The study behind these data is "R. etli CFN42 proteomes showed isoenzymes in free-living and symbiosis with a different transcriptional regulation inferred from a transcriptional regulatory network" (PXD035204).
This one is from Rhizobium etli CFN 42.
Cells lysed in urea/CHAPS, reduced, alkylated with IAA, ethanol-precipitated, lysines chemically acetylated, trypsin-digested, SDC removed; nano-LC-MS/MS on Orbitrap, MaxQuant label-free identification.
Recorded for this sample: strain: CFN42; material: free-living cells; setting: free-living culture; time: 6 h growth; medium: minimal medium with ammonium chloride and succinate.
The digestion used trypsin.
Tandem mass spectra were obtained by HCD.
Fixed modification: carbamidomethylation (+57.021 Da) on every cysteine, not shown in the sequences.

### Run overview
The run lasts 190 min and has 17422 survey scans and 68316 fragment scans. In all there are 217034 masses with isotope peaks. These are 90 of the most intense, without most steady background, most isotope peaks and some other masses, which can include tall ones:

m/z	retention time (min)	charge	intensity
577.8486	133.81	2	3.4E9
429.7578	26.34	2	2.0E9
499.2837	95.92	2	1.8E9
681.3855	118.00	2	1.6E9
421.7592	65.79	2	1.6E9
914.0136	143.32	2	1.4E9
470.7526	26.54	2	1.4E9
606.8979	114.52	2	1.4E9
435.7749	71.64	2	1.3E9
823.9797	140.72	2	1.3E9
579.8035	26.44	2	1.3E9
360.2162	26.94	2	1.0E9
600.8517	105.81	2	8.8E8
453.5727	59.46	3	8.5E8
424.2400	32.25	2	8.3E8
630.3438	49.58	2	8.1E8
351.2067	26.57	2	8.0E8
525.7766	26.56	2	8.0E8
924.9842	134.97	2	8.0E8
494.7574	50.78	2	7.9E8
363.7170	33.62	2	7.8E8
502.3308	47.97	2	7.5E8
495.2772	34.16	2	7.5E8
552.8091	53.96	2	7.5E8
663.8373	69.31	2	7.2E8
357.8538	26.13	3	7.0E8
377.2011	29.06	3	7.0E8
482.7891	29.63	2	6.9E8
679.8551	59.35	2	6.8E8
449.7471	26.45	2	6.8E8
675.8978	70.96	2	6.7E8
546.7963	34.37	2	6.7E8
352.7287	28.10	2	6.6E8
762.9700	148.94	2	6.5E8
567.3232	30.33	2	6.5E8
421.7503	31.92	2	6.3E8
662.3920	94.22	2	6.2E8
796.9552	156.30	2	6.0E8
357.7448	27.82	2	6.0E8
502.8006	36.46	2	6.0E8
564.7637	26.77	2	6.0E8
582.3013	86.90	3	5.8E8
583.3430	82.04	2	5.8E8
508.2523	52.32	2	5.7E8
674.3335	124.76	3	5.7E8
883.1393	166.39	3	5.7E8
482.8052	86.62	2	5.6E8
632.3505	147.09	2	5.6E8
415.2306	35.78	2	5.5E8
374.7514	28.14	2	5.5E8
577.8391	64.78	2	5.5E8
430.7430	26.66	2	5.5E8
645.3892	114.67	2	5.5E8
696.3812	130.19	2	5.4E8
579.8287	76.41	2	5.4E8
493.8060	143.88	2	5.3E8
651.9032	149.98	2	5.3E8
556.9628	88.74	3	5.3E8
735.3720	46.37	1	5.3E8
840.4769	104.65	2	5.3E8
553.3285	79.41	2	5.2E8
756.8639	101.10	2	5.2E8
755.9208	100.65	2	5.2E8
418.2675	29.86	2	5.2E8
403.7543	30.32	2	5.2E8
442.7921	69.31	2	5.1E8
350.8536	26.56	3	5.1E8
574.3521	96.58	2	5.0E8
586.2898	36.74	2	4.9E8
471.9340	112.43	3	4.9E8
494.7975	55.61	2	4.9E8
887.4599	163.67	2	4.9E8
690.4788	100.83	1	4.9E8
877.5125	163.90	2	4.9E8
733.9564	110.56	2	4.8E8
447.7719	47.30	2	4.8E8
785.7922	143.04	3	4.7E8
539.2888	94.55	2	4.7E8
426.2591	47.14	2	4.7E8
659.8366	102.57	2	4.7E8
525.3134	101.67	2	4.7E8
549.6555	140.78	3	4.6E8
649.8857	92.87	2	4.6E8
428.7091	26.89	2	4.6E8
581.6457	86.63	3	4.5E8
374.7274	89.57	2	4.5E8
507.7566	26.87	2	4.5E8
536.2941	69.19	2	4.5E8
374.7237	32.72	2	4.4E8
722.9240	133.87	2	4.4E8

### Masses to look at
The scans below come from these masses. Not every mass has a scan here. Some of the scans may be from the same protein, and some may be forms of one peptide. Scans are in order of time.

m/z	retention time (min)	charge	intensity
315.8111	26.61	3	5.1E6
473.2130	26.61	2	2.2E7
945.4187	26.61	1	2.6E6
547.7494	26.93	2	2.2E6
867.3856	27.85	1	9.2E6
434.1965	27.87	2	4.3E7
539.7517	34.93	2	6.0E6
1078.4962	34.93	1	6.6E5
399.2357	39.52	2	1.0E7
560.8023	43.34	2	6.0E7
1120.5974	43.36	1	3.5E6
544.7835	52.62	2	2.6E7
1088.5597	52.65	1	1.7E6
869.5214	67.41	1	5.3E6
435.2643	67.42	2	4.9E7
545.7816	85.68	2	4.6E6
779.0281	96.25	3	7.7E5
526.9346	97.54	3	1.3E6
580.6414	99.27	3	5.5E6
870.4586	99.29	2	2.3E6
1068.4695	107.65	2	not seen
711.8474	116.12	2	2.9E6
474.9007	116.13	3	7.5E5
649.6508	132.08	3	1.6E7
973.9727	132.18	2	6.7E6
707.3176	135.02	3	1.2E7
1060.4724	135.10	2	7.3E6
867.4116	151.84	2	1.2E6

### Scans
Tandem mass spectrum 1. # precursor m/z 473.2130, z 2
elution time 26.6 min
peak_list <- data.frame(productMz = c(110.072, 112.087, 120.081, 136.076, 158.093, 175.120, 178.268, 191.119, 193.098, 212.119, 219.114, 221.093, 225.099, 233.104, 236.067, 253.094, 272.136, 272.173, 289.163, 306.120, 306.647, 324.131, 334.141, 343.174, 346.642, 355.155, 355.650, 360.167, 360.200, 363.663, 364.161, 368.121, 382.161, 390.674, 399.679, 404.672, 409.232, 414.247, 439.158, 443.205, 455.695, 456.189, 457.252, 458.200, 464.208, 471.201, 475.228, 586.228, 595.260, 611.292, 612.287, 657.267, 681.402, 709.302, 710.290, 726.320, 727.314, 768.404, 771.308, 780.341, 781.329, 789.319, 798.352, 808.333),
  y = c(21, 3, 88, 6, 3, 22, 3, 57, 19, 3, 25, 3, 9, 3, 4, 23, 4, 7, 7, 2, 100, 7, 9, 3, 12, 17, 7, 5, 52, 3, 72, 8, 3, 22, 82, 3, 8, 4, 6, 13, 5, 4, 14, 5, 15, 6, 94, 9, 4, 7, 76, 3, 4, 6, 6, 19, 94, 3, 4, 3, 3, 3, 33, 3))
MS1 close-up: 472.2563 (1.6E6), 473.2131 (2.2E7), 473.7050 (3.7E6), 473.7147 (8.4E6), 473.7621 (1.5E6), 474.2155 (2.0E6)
Peak assignments:
  175.120 y1
  289.163 y2
  360.200 y3
  475.228 y4
  612.287 y5
  306.647 y5(2+)
  727.314 y6
  364.161 y6(2+)
  798.352 y7
  399.679 y7(2+)
  219.114 b2
  334.141 b3
  471.201 b4
  586.228 b5
  657.267 b6
  771.308 b7
  158.093 y1-17
  272.136 y2-17
  343.174 y3-17
  458.200 y4-17
  595.260 y5-17
  709.302 y6-18
  710.290 y6-17
  355.155 y6-18(2+)
  355.650 y6-17(2+)
  780.341 y7-18
  781.329 y7-17
  390.674 y7-18(2+)
  191.119 a2
  443.205 a4
  464.208 precursor-18(2+)
  225.099 int. DH-28
  253.094 int. DH
  324.131 int. ADH
  368.121 int. DHD
  439.158 int. ADHD
  110.072 imm H
  112.087 imm R-17
  120.081 imm F
Best candidate: FADHDANR
Estimated probability: 99%

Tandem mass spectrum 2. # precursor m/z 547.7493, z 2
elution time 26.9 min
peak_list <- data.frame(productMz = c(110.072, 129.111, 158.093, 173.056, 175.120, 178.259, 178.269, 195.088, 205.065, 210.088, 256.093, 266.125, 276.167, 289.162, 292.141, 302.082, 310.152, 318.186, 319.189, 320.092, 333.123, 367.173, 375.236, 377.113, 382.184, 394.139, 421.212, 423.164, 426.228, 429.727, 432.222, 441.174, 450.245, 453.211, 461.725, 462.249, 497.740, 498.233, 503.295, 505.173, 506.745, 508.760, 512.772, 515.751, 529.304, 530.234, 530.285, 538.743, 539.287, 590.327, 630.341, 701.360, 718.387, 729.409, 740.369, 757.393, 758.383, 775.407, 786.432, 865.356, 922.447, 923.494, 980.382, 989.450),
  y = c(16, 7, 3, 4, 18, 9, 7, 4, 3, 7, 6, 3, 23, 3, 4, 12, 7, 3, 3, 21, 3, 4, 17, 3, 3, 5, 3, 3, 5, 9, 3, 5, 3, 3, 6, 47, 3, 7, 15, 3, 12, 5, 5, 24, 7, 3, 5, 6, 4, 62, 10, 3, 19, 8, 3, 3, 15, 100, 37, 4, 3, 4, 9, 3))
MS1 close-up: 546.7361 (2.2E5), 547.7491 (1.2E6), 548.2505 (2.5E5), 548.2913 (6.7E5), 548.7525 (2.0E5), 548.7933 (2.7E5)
Peak assignments:
  175.120 y1
  276.167 y2
  375.236 y3
  503.295 y4
  590.327 y5
  718.387 y6
  775.407 y7
  922.447 y8
  461.725 y8(2+)
  173.056 b2
  320.092 b3
  377.113 b4
  505.173 b5
  158.093 y1-17
  701.360 y6-17
  757.393 y7-18
  758.383 y7-17
  429.727 y8-64(2+)
  453.211 y8-17(2+)
  256.093 b3-64
  302.082 b3-18
  441.174 b5-64
  515.751 precursor-64(2+)
  538.743 precursor-18(2+)
  205.065 int. GM(+15.99)
  333.123 int. M(+15.99)GQ
Best candidate: DGM(+15.99)GQSQVTR
Estimated probability: 99%

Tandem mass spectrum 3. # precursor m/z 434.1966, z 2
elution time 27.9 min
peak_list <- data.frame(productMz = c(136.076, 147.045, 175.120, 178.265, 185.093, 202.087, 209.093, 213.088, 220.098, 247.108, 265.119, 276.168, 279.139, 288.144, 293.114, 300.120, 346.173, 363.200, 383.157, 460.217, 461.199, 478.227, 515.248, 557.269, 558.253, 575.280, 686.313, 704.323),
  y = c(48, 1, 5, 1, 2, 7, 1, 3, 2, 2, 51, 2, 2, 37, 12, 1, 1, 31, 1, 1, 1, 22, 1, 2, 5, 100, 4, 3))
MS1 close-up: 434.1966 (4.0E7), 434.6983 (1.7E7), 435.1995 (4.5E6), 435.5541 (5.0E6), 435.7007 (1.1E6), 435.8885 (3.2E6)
Peak assignments:
  175.120 y1
  276.168 y2
  363.200 y3
  478.227 y4
  575.280 y5
  288.144 y5(2+)
  704.323 y6
  293.114 b2
  346.173 y3-17
  460.217 y4-18
  461.199 y4-17
  557.269 y5-18
  558.253 y5-17
  279.139 y5-18(2+)
  686.313 y6-18
  265.119 a2
  185.093 int. PD-28
  213.088 int. PD
  300.120 int. PDS
  136.076 imm Y
Best candidate: YEPDSTR
Estimated probability: 99%

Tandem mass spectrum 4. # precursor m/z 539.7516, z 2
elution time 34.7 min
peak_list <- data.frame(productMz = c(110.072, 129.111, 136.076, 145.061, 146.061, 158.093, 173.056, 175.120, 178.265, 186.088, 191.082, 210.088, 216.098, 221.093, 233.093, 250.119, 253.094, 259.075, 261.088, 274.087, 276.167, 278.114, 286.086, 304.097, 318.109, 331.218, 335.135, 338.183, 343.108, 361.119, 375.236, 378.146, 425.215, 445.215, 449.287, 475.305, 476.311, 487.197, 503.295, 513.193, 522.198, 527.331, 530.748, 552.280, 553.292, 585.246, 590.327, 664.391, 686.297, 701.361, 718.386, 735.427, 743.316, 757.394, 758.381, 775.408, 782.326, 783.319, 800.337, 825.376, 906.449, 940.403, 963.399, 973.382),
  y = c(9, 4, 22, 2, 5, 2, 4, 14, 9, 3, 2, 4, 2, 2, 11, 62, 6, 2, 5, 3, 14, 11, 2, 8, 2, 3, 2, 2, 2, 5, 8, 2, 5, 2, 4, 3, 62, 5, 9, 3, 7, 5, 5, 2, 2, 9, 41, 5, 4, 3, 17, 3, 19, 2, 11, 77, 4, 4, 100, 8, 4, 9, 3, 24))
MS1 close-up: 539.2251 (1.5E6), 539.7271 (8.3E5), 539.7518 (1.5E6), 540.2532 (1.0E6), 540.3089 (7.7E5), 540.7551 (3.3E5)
Compared with scan 2, the neutral mass is about 16.00 Da lighter. Shared peaks include that scan's b2, y1, y2, y3, y4, y5, y6 and y7. Moved by the same mass: scan 2's b3 to 304.097, b4 to 361.119, y8 to 906.449.
Peak assignments:
  175.120 y1
  276.167 y2
  375.236 y3
  503.295 y4
  590.327 y5
  718.386 y6
  775.408 y7
  906.449 y8
  173.056 b2
  304.097 b3
  361.119 b4
  158.093 y1-17
  701.361 y6-17
  757.394 y7-18
  758.381 y7-17
  445.215 y8-17(2+)
  286.086 b3-18
  343.108 b4-18
  145.061 a2
  530.748 precursor-18(2+)
Best candidate: DGMGQSQVTR
Estimated probability: 99%
Likely also present: NYGGTCSYR, 2+, precursor 539.23. Ions: b2 278.114, b3 335.135, y2 338.183, y3 425.215, y4 585.246, y5 686.297, y6 743.316, y7 800.337, y8 963.399

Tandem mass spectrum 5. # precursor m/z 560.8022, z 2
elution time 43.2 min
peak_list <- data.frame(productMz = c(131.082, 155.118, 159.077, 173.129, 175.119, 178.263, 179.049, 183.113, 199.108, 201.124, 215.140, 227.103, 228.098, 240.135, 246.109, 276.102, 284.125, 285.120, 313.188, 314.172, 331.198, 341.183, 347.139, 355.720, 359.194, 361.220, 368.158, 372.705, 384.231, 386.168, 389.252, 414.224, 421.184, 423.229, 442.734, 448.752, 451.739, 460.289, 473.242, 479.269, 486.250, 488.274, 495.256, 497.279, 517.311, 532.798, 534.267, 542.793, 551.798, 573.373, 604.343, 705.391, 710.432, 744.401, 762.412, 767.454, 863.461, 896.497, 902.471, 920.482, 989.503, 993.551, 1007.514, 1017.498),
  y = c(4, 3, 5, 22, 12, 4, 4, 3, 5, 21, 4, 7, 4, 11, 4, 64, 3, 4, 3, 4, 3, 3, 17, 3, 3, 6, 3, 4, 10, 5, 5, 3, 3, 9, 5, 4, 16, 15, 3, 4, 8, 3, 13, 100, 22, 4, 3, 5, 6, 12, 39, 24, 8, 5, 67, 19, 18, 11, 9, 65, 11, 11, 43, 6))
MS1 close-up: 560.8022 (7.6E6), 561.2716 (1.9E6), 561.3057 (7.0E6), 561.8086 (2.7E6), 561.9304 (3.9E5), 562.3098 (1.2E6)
Peak assignments:
  175.119 y1
  389.252 y3
  460.289 y4
  517.311 y5
  604.343 y6
  705.391 y7
  762.412 y8
  863.461 y9
  920.482 y10
  1007.514 y11
  201.124 b2
  359.194 b4
  744.401 y8-18
  372.705 y8-18(2+)
  423.229 y9-18(2+)
  902.471 y10-18
  451.739 y10-18(2+)
  989.503 y11-18
  495.256 y11-18(2+)
  183.113 b2-18
  240.135 b3-18
  341.183 b4-18
  173.129 a2
  331.198 a4
  551.798 precursor-18(2+)
  131.082 int. GT-28
  159.077 int. GT
  215.140 int. TL
  228.098 int. SGT-18
  246.109 int. SGT
Best candidate: LSGTGTSGATLR
Estimated probability: 99%
Likely also present: GAPEGHIVSVR, 2+, precursor 561.31. Ions: y3 361.220, y5 573.373, y6 710.432, y7 767.454, y8 896.497, y9 993.551

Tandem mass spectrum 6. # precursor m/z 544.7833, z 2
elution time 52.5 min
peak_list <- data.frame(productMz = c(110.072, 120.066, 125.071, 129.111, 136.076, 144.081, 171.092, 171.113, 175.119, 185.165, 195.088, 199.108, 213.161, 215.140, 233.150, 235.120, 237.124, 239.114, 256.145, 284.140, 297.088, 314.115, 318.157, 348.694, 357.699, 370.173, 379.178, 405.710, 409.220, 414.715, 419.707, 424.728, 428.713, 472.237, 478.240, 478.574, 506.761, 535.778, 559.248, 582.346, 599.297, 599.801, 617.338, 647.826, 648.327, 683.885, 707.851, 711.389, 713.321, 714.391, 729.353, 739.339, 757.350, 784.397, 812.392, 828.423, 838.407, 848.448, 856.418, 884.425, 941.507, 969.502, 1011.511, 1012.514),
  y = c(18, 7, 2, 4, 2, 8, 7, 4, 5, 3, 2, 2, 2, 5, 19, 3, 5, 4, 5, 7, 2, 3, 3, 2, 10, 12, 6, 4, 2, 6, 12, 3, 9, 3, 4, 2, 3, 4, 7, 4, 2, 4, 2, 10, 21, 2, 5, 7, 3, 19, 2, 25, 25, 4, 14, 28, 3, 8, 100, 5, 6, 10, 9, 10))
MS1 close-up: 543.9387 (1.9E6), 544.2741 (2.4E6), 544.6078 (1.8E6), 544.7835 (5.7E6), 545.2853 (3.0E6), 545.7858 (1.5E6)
Peak assignments:
  120.066 y1
  233.150 y2
  559.248 b5
  757.350 b7
  379.178 b7(2+)
  856.418 b8
  428.713 b8(2+)
  969.502 b9
  215.140 y2-18
  739.339 b7-18
  370.173 b7-18(2+)
  838.407 b8-18
  419.707 b8-18(2+)
  729.353 a7
  828.423 a8
  941.507 a9
  535.778 precursor-18(2+)
  171.113 int. PT-28
  185.165 int. VI-28
  199.108 int. PT
  213.161 int. VI
Best candidate: TGRDEPTVIT
Estimated probability: 90%

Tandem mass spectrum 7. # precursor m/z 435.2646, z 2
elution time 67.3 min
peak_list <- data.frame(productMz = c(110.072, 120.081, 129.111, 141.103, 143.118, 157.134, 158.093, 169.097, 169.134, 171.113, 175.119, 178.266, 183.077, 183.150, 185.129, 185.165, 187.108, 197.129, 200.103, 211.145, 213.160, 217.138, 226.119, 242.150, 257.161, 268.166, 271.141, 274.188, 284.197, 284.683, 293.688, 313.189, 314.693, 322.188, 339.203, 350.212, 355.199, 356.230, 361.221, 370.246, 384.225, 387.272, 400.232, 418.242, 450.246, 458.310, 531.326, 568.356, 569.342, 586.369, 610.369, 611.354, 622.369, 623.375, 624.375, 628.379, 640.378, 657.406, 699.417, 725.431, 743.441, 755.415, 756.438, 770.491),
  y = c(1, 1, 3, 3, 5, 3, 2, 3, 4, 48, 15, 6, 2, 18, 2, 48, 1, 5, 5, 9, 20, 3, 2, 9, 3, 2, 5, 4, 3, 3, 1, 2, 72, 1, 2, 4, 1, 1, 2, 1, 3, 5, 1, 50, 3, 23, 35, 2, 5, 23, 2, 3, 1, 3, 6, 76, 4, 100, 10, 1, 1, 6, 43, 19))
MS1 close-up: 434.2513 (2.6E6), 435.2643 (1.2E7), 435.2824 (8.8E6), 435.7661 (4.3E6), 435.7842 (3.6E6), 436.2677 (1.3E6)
Peak assignments:
  175.119 y1
  274.188 y2
  361.221 y3
  418.242 y4
  531.326 y5
  628.379 y6
  314.693 y6(2+)
  699.417 y7
  350.212 y7(2+)
  756.438 y8
  171.113 b2
  242.150 b3
  339.203 b4
  158.093 y1-17
  257.161 y2-17
  400.232 y4-18
  610.369 y6-18
  611.354 y6-17
  143.118 a2
  141.103 int. AP-28
  169.097 int. AP
  183.150 int. PL-28
  187.108 int. SV
  211.145 int. PL
  226.119 int. GAP
  268.166 int. PLG
  355.199 int. PLGS
Best candidate: LGAPLGSVR
Estimated probability: 99%

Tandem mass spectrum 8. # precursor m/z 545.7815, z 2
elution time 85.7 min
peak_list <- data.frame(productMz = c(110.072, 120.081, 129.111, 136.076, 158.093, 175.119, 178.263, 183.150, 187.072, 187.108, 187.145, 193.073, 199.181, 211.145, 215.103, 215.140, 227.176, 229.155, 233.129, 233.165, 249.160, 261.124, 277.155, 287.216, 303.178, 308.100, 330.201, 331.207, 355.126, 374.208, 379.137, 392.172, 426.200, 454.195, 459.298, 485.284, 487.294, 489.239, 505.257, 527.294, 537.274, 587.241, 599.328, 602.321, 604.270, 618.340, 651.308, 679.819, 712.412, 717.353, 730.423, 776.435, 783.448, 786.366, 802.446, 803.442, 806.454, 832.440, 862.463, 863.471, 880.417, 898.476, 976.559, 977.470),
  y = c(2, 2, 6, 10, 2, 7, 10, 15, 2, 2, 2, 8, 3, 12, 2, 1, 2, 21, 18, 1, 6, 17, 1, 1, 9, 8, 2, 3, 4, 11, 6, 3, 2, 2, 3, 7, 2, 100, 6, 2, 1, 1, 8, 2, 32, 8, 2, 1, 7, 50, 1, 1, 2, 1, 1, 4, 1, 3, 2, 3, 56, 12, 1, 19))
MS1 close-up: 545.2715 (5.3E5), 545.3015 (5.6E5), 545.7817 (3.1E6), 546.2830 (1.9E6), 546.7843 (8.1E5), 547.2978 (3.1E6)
Peak assignments:
  175.119 y1
  303.178 y2
  489.239 y4
  604.270 y5
  717.353 y6
  880.417 y7
  977.470 y8
  211.145 b2
  374.208 b3
  487.294 b4
  602.321 b5
  158.093 y1-17
  587.241 y5-17
  183.150 a2
  459.298 a4
  187.072 int. GE
  233.129 int. PY-28
  249.160 int. YL-28
  261.124 int. PY
  277.155 int. YL
  136.076 imm Y
Best candidate: LPYLDGEQR
Estimated probability: 99%

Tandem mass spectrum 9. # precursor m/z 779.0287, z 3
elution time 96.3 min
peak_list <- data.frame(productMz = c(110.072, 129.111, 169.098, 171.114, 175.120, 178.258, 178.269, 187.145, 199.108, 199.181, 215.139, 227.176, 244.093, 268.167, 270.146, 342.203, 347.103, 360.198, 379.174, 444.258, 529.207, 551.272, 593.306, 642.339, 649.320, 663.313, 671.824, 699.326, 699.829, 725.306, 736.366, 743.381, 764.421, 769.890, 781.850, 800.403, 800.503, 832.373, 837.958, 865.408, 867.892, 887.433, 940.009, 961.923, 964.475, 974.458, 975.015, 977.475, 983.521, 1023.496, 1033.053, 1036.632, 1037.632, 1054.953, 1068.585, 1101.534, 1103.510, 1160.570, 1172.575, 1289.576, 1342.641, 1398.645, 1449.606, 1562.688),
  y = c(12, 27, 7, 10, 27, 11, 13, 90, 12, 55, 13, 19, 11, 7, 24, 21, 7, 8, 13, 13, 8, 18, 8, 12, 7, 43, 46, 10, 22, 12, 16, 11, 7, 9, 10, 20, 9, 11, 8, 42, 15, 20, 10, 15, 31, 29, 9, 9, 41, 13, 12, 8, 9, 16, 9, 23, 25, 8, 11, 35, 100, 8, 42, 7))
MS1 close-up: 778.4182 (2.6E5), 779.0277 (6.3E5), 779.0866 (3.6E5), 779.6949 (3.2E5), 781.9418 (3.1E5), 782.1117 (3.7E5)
Peak assignments:
  175.120 y1
  642.339 y6
  743.381 y7
  800.403 y8
  887.433 y9
  1289.576 y13
  1449.606 y14
  725.306 y14(2+)
  1562.688 y15
  781.850 y15(2+)
  832.373 y16(2+)
  867.892 y17(2+)
  961.923 y19(2+)
  1054.953 y21(2+)
  227.176 b2
  342.203 b3
  199.181 a2
  244.093 int. DAG
  347.103 int. CGE
  110.072 imm H
Best candidate: LLDAGMATICGEESSGTGSSHVR
Estimated probability: 99%

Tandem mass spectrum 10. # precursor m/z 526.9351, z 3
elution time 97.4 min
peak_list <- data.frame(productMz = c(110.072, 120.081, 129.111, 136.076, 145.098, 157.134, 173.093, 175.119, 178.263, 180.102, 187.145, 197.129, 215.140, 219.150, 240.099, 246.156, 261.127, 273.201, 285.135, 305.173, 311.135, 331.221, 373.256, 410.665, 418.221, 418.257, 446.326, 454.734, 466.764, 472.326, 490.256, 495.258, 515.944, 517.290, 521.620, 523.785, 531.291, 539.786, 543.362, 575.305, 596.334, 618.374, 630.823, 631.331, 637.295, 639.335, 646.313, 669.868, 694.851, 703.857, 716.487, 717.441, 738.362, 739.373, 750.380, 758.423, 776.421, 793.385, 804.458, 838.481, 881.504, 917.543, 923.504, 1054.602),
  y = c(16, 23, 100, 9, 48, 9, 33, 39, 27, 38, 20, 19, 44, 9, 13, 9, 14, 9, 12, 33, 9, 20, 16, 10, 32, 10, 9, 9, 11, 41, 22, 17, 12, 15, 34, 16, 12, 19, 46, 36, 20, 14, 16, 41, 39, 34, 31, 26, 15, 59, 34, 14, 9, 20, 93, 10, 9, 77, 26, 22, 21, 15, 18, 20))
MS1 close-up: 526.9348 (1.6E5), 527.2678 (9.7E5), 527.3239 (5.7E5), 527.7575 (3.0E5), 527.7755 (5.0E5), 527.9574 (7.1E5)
Peak assignments:
  175.119 y1
  331.221 y2
  454.734 y7(2+)
  490.256 y8(2+)
  539.786 y9(2+)
  575.305 y10(2+)
  639.335 y11(2+)
  703.857 y12(2+)
  739.373 y13(2+)
  173.093 b2
  630.823 y11-17(2+)
  694.851 y12-18(2+)
  145.098 a2
  136.076 imm Y
Best candidate: TAEQAVAAYLDDRR
Estimated probability: 99%

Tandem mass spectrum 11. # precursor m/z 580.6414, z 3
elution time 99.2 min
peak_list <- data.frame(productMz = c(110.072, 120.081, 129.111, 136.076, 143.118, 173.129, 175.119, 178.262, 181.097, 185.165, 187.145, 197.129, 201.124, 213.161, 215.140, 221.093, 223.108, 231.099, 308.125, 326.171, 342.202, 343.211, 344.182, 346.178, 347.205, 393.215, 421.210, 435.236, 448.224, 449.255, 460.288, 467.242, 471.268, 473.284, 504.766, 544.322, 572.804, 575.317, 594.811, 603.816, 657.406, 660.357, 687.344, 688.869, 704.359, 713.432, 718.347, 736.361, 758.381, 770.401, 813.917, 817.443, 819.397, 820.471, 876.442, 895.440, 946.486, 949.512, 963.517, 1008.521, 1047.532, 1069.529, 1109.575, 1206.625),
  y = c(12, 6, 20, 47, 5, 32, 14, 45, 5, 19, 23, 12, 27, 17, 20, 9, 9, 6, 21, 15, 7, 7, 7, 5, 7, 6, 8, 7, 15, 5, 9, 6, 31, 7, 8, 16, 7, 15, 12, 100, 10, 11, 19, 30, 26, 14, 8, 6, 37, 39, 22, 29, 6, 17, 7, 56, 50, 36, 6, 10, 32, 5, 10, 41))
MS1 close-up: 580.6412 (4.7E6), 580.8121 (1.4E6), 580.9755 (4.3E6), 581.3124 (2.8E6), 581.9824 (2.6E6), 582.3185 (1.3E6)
Peak assignments:
  175.119 y1
  343.211 y3
  471.268 y4
  687.344 y6
  758.381 y7
  895.440 y8
  448.224 y8(2+)
  1008.521 y9
  504.766 y9(2+)
  1109.575 y10
  1206.625 y11
  603.816 y11(2+)
  660.357 y12(2+)
  688.869 y13(2+)
  770.401 y14(2+)
  813.917 y15(2+)
  201.124 b2
  421.210 b4
  594.811 y11-18(2+)
  346.178 b3-18
  173.129 a2
  393.215 a4
  187.145 int. TI-28
  197.129 int. TI-18
  215.140 int. TI
  221.093 int. YG
  308.125 int. SYG
  449.255 int. PTIH
  110.072 imm H
  136.076 imm Y
Best candidate: LSYGLPTIHATDQPAR
Estimated probability: 99%
Likely also present: IVEYLAVQAR, 2+, precursor 581.34. Ions: b2 213.161, b3 342.202, y4 473.284, y5 544.322, y6 657.406, y7 820.471, y8 949.512

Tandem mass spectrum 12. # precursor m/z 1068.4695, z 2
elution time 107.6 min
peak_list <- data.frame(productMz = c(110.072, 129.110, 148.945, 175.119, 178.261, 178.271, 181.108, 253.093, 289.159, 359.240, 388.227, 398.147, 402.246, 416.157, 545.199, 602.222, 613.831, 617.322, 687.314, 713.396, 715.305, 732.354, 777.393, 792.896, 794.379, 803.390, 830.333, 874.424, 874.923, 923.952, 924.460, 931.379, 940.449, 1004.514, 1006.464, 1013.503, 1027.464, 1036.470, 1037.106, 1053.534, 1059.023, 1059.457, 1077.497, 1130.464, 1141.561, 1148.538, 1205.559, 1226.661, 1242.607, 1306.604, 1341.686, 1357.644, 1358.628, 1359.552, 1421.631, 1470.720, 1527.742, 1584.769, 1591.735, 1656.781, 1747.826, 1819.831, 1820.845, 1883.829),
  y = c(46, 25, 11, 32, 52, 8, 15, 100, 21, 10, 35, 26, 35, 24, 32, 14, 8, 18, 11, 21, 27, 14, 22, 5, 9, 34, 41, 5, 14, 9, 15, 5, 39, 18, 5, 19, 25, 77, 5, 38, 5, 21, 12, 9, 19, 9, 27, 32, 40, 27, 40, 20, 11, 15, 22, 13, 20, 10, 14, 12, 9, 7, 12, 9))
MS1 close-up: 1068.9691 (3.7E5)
Peak assignments:
  175.119 y1
  402.246 y3
  777.393 y6
  1006.464 y8
  1077.497 y9
  1148.538 y10
  1205.559 y11
  1306.604 y12
  1421.631 y13
  1591.735 y15
  1883.829 y17
  253.093 b2
  416.157 b3
  545.199 b4
  602.222 b5
  715.305 b6
  830.333 b7
  931.379 b8
  1359.552 b13
  713.396 y6-64
  1013.503 y9-64
  1141.561 y11-64
  1242.607 y12-64
  1357.644 y13-64
  1470.720 y14-64
  1527.742 y15-64
  1656.781 y16-64
  398.147 b3-18
  687.314 a6
  1036.470 precursor-64(2+)
  110.072 imm H
Best candidate: HDYEGLDTGAANDLM(+15.99)DNLR
Estimated probability: 99%

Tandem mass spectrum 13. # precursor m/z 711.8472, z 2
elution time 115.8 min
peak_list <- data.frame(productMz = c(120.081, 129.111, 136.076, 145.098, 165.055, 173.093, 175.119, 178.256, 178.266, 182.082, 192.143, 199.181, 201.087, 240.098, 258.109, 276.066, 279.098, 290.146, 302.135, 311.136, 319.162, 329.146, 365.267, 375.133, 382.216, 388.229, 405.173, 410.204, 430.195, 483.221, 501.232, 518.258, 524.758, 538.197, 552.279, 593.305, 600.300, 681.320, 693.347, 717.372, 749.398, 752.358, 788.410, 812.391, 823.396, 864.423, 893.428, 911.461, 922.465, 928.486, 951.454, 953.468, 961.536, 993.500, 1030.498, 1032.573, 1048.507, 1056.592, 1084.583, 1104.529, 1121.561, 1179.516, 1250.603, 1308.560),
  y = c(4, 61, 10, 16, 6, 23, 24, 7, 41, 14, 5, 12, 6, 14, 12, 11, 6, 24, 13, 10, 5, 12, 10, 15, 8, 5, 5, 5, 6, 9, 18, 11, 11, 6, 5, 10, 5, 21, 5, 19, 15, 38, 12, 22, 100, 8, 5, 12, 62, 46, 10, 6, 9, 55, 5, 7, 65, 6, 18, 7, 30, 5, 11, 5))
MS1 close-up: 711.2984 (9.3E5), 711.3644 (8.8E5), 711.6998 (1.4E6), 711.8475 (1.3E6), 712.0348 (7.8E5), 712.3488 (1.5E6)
Peak assignments:
  175.119 y1
  290.146 y2
  405.173 y3
  518.258 y4
  681.320 y5
  752.358 y6
  823.396 y7
  922.465 y8
  993.500 y9
  1121.561 y10
  1250.603 y11
  173.093 b2
  302.135 b3
  430.195 b4
  501.232 b5
  600.300 b6
  1104.529 y10-17
  552.279 y10-18(2+)
  483.221 b5-18
  145.098 a2
  201.087 int. AE
  240.098 int. EQ-18
  258.109 int. EQ
  311.136 int. AEQ-18
  329.146 int. AEQ
  136.076 imm Y
Best candidate: TAEQAVAAYLDDR
Estimated probability: 99%

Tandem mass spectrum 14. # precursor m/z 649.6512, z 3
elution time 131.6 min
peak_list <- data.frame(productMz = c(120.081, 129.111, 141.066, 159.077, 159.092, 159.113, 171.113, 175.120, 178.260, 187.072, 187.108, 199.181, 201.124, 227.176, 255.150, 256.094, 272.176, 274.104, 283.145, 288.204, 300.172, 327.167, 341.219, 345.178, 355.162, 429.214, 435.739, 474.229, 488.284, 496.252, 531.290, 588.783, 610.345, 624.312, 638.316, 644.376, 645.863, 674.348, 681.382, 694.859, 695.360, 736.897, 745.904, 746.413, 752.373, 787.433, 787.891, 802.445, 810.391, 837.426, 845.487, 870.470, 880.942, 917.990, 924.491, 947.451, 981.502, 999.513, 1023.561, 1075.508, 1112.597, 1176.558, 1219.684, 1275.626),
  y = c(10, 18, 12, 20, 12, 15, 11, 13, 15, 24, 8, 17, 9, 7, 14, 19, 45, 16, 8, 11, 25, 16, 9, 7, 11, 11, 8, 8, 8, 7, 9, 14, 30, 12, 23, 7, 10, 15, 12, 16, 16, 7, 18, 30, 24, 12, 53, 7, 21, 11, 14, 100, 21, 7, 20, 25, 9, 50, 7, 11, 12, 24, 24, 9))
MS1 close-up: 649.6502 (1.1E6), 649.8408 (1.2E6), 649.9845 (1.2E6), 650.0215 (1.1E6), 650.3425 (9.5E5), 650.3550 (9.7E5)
Peak assignments:
  175.120 y1
  496.252 y4
  624.312 y5
  810.391 y6
  947.451 y7
  474.229 y7(2+)
  1075.508 y8
  1176.558 y9
  588.783 y9(2+)
  1275.626 y10
  638.316 y10(2+)
  694.859 y11(2+)
  752.373 y12(2+)
  787.891 y13(2+)
  837.426 y14(2+)
  880.942 y15(2+)
  187.072 b2
  274.104 b3
  256.094 b3-18
  355.162 b4-18
  159.077 a2
  159.092 imm W
  695.360 y11(2+) isotope
Best candidate: GESVADIVTQHWQTYGR
Estimated probability: 99%
Likely also present: IGSSLEAAPVVHIADAELR, 3+, precursor 650.02. Ions: b2 171.113, y2 288.204, b4 345.178, y4 488.284, y6 674.348, y7 787.433, y8 924.491, y9 1023.561, y11 1219.684

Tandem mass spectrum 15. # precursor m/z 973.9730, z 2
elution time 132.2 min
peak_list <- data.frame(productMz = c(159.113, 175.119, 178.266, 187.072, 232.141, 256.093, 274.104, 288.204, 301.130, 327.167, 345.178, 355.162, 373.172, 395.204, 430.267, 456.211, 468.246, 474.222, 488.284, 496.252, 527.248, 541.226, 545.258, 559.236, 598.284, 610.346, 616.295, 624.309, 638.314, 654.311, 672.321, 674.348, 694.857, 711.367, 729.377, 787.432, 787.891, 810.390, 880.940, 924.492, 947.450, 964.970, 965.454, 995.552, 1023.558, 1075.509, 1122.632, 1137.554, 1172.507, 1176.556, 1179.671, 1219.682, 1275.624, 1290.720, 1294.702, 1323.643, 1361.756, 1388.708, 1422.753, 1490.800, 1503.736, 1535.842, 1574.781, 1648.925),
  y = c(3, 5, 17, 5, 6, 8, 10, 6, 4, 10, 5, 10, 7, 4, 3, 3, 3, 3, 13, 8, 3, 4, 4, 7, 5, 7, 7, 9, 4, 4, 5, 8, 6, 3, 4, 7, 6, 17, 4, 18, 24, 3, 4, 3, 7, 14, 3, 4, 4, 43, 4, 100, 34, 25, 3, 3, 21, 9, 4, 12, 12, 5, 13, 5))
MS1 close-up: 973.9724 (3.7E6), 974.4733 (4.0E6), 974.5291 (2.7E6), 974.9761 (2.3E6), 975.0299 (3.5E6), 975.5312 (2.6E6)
The same neutral mass as scan 14, in a different charge state. The peaks in common include scan 14's y7, y8, y9, y10, y10(2+), y11(2+), y13(2+) and y15(2+).
Peak assignments:
  175.119 y1
  232.141 y2
  395.204 y3
  496.252 y4
  624.309 y5
  810.390 y6
  947.450 y7
  1075.509 y8
  1176.556 y9
  1275.624 y10
  638.314 y10(2+)
  1388.708 y11
  694.857 y11(2+)
  1503.736 y12
  1574.781 y13
  787.891 y13(2+)
  880.940 y15(2+)
  187.072 b2
  274.104 b3
  373.172 b4
  559.236 b6
  672.321 b7
  1137.554 b11
  1323.643 b12
  256.093 b3-18
  355.162 b4-18
  541.226 b6-18
  654.311 b7-18
  964.970 precursor-18(2+)
  965.454 precursor-17(2+)
Best candidate: GESVADIVTQHWQTYGR
Estimated probability: 99%
Likely also present: IGSSLEAAPVVHIADAELR, 2+, precursor 974.53. Ions: y2 288.204, b4 345.178, y4 488.284, y6 674.348, b8 729.377, y7 787.432, y8 924.492, y9 1023.558, y10 1122.632, y11 1219.682, y12 1290.720, y13 1361.756, y14 1490.800

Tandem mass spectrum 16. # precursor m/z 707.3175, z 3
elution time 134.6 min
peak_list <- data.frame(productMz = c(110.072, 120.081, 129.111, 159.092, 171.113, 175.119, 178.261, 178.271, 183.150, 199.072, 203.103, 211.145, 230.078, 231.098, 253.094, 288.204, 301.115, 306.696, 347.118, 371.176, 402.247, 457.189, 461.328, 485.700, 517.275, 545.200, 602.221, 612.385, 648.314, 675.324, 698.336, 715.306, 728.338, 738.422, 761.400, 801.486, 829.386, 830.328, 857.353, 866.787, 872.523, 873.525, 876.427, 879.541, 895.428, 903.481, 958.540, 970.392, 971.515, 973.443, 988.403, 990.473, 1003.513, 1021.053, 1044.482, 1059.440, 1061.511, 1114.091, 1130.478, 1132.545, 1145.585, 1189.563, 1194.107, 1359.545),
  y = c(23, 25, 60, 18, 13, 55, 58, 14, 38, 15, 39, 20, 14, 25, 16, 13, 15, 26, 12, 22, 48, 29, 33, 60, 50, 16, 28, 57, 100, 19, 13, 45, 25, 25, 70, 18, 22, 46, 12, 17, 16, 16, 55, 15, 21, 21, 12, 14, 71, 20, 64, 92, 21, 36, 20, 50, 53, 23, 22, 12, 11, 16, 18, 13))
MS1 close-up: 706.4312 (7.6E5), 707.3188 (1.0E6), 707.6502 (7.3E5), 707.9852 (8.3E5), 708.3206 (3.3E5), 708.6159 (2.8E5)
Against scan 12, the neutral mass is about 15.99 Da lighter. Recurring here: that scan's b2, b4, b5, b6, b7, b13, y1 and y3. Shifted by that mass: scan 12's y6 to 761.400, y8 to 990.473, y9 to 1061.511, y10 to 1132.545, y11 to 1189.563.
Peak assignments:
  175.119 y1
  288.204 y2
  402.247 y3
  517.275 y4
  648.314 y5
  761.400 y6
  876.427 y7
  990.473 y8
  1061.511 y9
  1132.545 y10
  1189.563 y11
  253.094 b2
  545.200 b4
  602.221 b5
  715.306 b6
  830.328 b7
  988.403 b9
  1059.440 b10
  1130.478 b11
  1359.545 b13
  973.443 y8-17
  1044.482 y9-17
  457.189 b8-18(2+)
  970.392 b9-18
  485.700 b9-18(2+)
  171.113 int. GL
  230.078 int. ND
  301.115 int. AND
  110.072 imm H
Best candidate: HDYEGLDTGAANDLMDNLR
Estimated probability: 99%

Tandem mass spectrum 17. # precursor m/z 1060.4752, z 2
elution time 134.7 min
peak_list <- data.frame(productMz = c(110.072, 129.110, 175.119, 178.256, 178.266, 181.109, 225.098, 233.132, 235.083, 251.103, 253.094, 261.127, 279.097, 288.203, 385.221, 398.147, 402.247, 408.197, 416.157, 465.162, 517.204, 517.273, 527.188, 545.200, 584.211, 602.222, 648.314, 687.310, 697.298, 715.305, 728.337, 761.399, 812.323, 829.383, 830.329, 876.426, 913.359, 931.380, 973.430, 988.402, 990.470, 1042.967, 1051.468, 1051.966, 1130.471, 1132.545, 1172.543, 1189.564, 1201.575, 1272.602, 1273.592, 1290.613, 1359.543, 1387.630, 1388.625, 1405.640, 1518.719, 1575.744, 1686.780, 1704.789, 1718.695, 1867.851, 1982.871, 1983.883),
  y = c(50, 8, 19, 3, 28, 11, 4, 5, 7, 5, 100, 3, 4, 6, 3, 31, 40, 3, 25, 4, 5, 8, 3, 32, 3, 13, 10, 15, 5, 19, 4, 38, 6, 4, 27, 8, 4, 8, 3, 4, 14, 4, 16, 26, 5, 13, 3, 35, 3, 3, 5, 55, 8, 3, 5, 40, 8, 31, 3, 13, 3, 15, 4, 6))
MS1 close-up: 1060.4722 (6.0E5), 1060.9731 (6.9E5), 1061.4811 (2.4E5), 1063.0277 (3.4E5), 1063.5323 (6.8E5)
The same neutral mass as scan 16, at another charge and at about the same time. Recurring here: that scan's y3, y4, y5, y6, y7, y8, y10 and y11.
Peak assignments:
  175.119 y1
  288.203 y2
  402.247 y3
  517.273 y4
  648.314 y5
  761.399 y6
  876.426 y7
  990.470 y8
  1132.545 y10
  1189.564 y11
  1290.613 y12
  1405.640 y13
  1518.719 y14
  1575.744 y15
  1704.789 y16
  1867.851 y17
  1982.871 y18
  253.094 b2
  416.157 b3
  545.200 b4
  602.222 b5
  715.305 b6
  830.329 b7
  931.380 b8
  988.402 b9
  1130.471 b11
  1359.543 b13
  1718.695 b16
  385.221 y3-17
  1172.543 y11-17
  1272.602 y12-18
  1273.592 y12-17
  1387.630 y13-18
  1388.625 y13-17
  1686.780 y16-18
  235.083 b2-18
  398.147 b3-18
  527.188 b4-18
  584.211 b5-18
  697.298 b6-18
  812.323 b7-18
  225.098 a2
  517.204 a4
  687.310 a6
  1051.468 precursor-18(2+)
  1051.966 precursor-17(2+)
  251.103 int. DY-28
  279.097 int. DY
  465.162 int. DYEG
  110.072 imm H
  1983.883 y18 isotope
Best candidate: HDYEGLDTGAANDLMDNLR
Estimated probability: 99%

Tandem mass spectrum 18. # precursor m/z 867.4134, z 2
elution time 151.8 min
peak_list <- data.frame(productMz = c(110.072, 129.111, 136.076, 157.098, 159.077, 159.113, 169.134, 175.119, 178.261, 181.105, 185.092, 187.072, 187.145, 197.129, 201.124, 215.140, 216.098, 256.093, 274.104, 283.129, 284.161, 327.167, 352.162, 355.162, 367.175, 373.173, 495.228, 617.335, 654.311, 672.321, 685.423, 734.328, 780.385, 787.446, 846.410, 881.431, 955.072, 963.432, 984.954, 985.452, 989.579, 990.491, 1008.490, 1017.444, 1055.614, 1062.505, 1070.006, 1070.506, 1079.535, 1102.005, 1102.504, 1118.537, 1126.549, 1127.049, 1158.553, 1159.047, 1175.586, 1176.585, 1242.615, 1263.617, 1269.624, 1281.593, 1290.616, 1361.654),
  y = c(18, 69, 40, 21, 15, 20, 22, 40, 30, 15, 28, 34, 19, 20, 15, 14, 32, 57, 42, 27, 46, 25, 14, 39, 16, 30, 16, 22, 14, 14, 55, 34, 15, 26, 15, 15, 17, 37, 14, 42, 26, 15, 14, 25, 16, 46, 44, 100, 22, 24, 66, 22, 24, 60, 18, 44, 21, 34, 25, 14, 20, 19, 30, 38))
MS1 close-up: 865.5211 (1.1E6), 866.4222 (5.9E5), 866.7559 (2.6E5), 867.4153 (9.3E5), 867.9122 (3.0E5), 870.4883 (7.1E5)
Against scan 15, the neutral mass is about 213.12 Da lighter. Shared peaks include that scan's b2, b3, b4 and b7. Moved by the same mass: scan 15's y4 to 283.129 (y2 here), y7 to 734.328 (y5 here), y9 to 963.432 (y7 here), y10 to 1062.505 (y8 here), y11 to 1175.586 (y9 here).
Peak assignments:
  283.129 y2
  734.328 y5
  963.432 y7
  1062.505 y8
  1175.586 y9
  1290.616 y10
  1361.654 y11
  187.072 b2
  274.104 b3
  373.173 b4
  672.321 b7
  1158.553 y9-17
  256.093 b3-18
  355.162 b4-18
  654.311 b7-18
  159.077 a2
  367.175 int. TQH
  110.072 imm H
  136.076 imm Y
Best candidate: GESVADIVTQHWQTY
Estimated probability: 99%

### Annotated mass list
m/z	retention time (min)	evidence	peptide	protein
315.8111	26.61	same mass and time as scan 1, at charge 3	FADHDANR	Phosphatase protein (Q2K504)
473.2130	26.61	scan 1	FADHDANR	Phosphatase protein (Q2K504)
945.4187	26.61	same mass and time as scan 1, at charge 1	FADHDANR	Phosphatase protein (Q2K504)
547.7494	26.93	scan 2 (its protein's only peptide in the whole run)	DGM(+15.99)GQSQVTR	ureC (rests on one peptide)
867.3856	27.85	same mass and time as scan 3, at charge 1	YEPDSTR	pgm
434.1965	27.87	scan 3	YEPDSTR	pgm
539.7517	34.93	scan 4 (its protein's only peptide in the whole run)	DGMGQSQVTR	ureC (rests on one peptide)
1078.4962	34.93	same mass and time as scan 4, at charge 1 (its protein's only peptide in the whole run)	DGMGQSQVTR	ureC (rests on one peptide)
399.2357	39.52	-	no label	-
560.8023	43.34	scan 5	LSGTGTSGATLR	pgm
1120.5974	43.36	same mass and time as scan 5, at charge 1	LSGTGTSGATLR	pgm
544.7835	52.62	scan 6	TGRDEPTVIT	pgm
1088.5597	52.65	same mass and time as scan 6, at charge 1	TGRDEPTVIT	pgm
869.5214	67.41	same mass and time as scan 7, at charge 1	LGAPLGSVR	pgm
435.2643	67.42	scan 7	LGAPLGSVR	pgm
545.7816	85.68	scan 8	LPYLDGEQR	Phosphatase protein (Q2K504)
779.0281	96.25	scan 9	LLDAGMATICGEESSGTGSSHVR	pgm
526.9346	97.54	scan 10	TAEQAVAAYLDDRR	Phosphatase protein (Q2K504)
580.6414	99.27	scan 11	LSYGLPTIHATDQPAR	Phosphatase protein (Q2K504)
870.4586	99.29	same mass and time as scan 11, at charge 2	LSYGLPTIHATDQPAR	Phosphatase protein (Q2K504)
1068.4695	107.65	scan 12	HDYEGLDTGAANDLM(+15.99)DNLR	pgm
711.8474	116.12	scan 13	TAEQAVAAYLDDR	Phosphatase protein (Q2K504)
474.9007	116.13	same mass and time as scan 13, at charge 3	TAEQAVAAYLDDR	Phosphatase protein (Q2K504)
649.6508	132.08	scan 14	GESVADIVTQHWQTYGR	pgm
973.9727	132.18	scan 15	GESVADIVTQHWQTYGR	pgm
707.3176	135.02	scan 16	HDYEGLDTGAANDLMDNLR	pgm
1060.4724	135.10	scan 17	HDYEGLDTGAANDLMDNLR	pgm
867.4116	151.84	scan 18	GESVADIVTQHWQTY	pgm

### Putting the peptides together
- Scans 1, 8, 10, 11 and 13: 5 peptides of Phosphatase protein (RHE_CH03318, Q2K504). These scans cover residues 189-202, 430-437, 444-459 and 472-480 of its 694 residues.
- Scans 3, 5, 6, 7, 9, 12, 14, 15, 16, 17 and 18: 8 peptides of phosphoglucomutase (alpha-D-glucose-1,6-bisphosphate-dependent) (pgm, Q2K484). These scans cover residues 229-237, 352-374, 393-409, 415-433, 485-496, 502-508 and 534-543 of its 543 residues.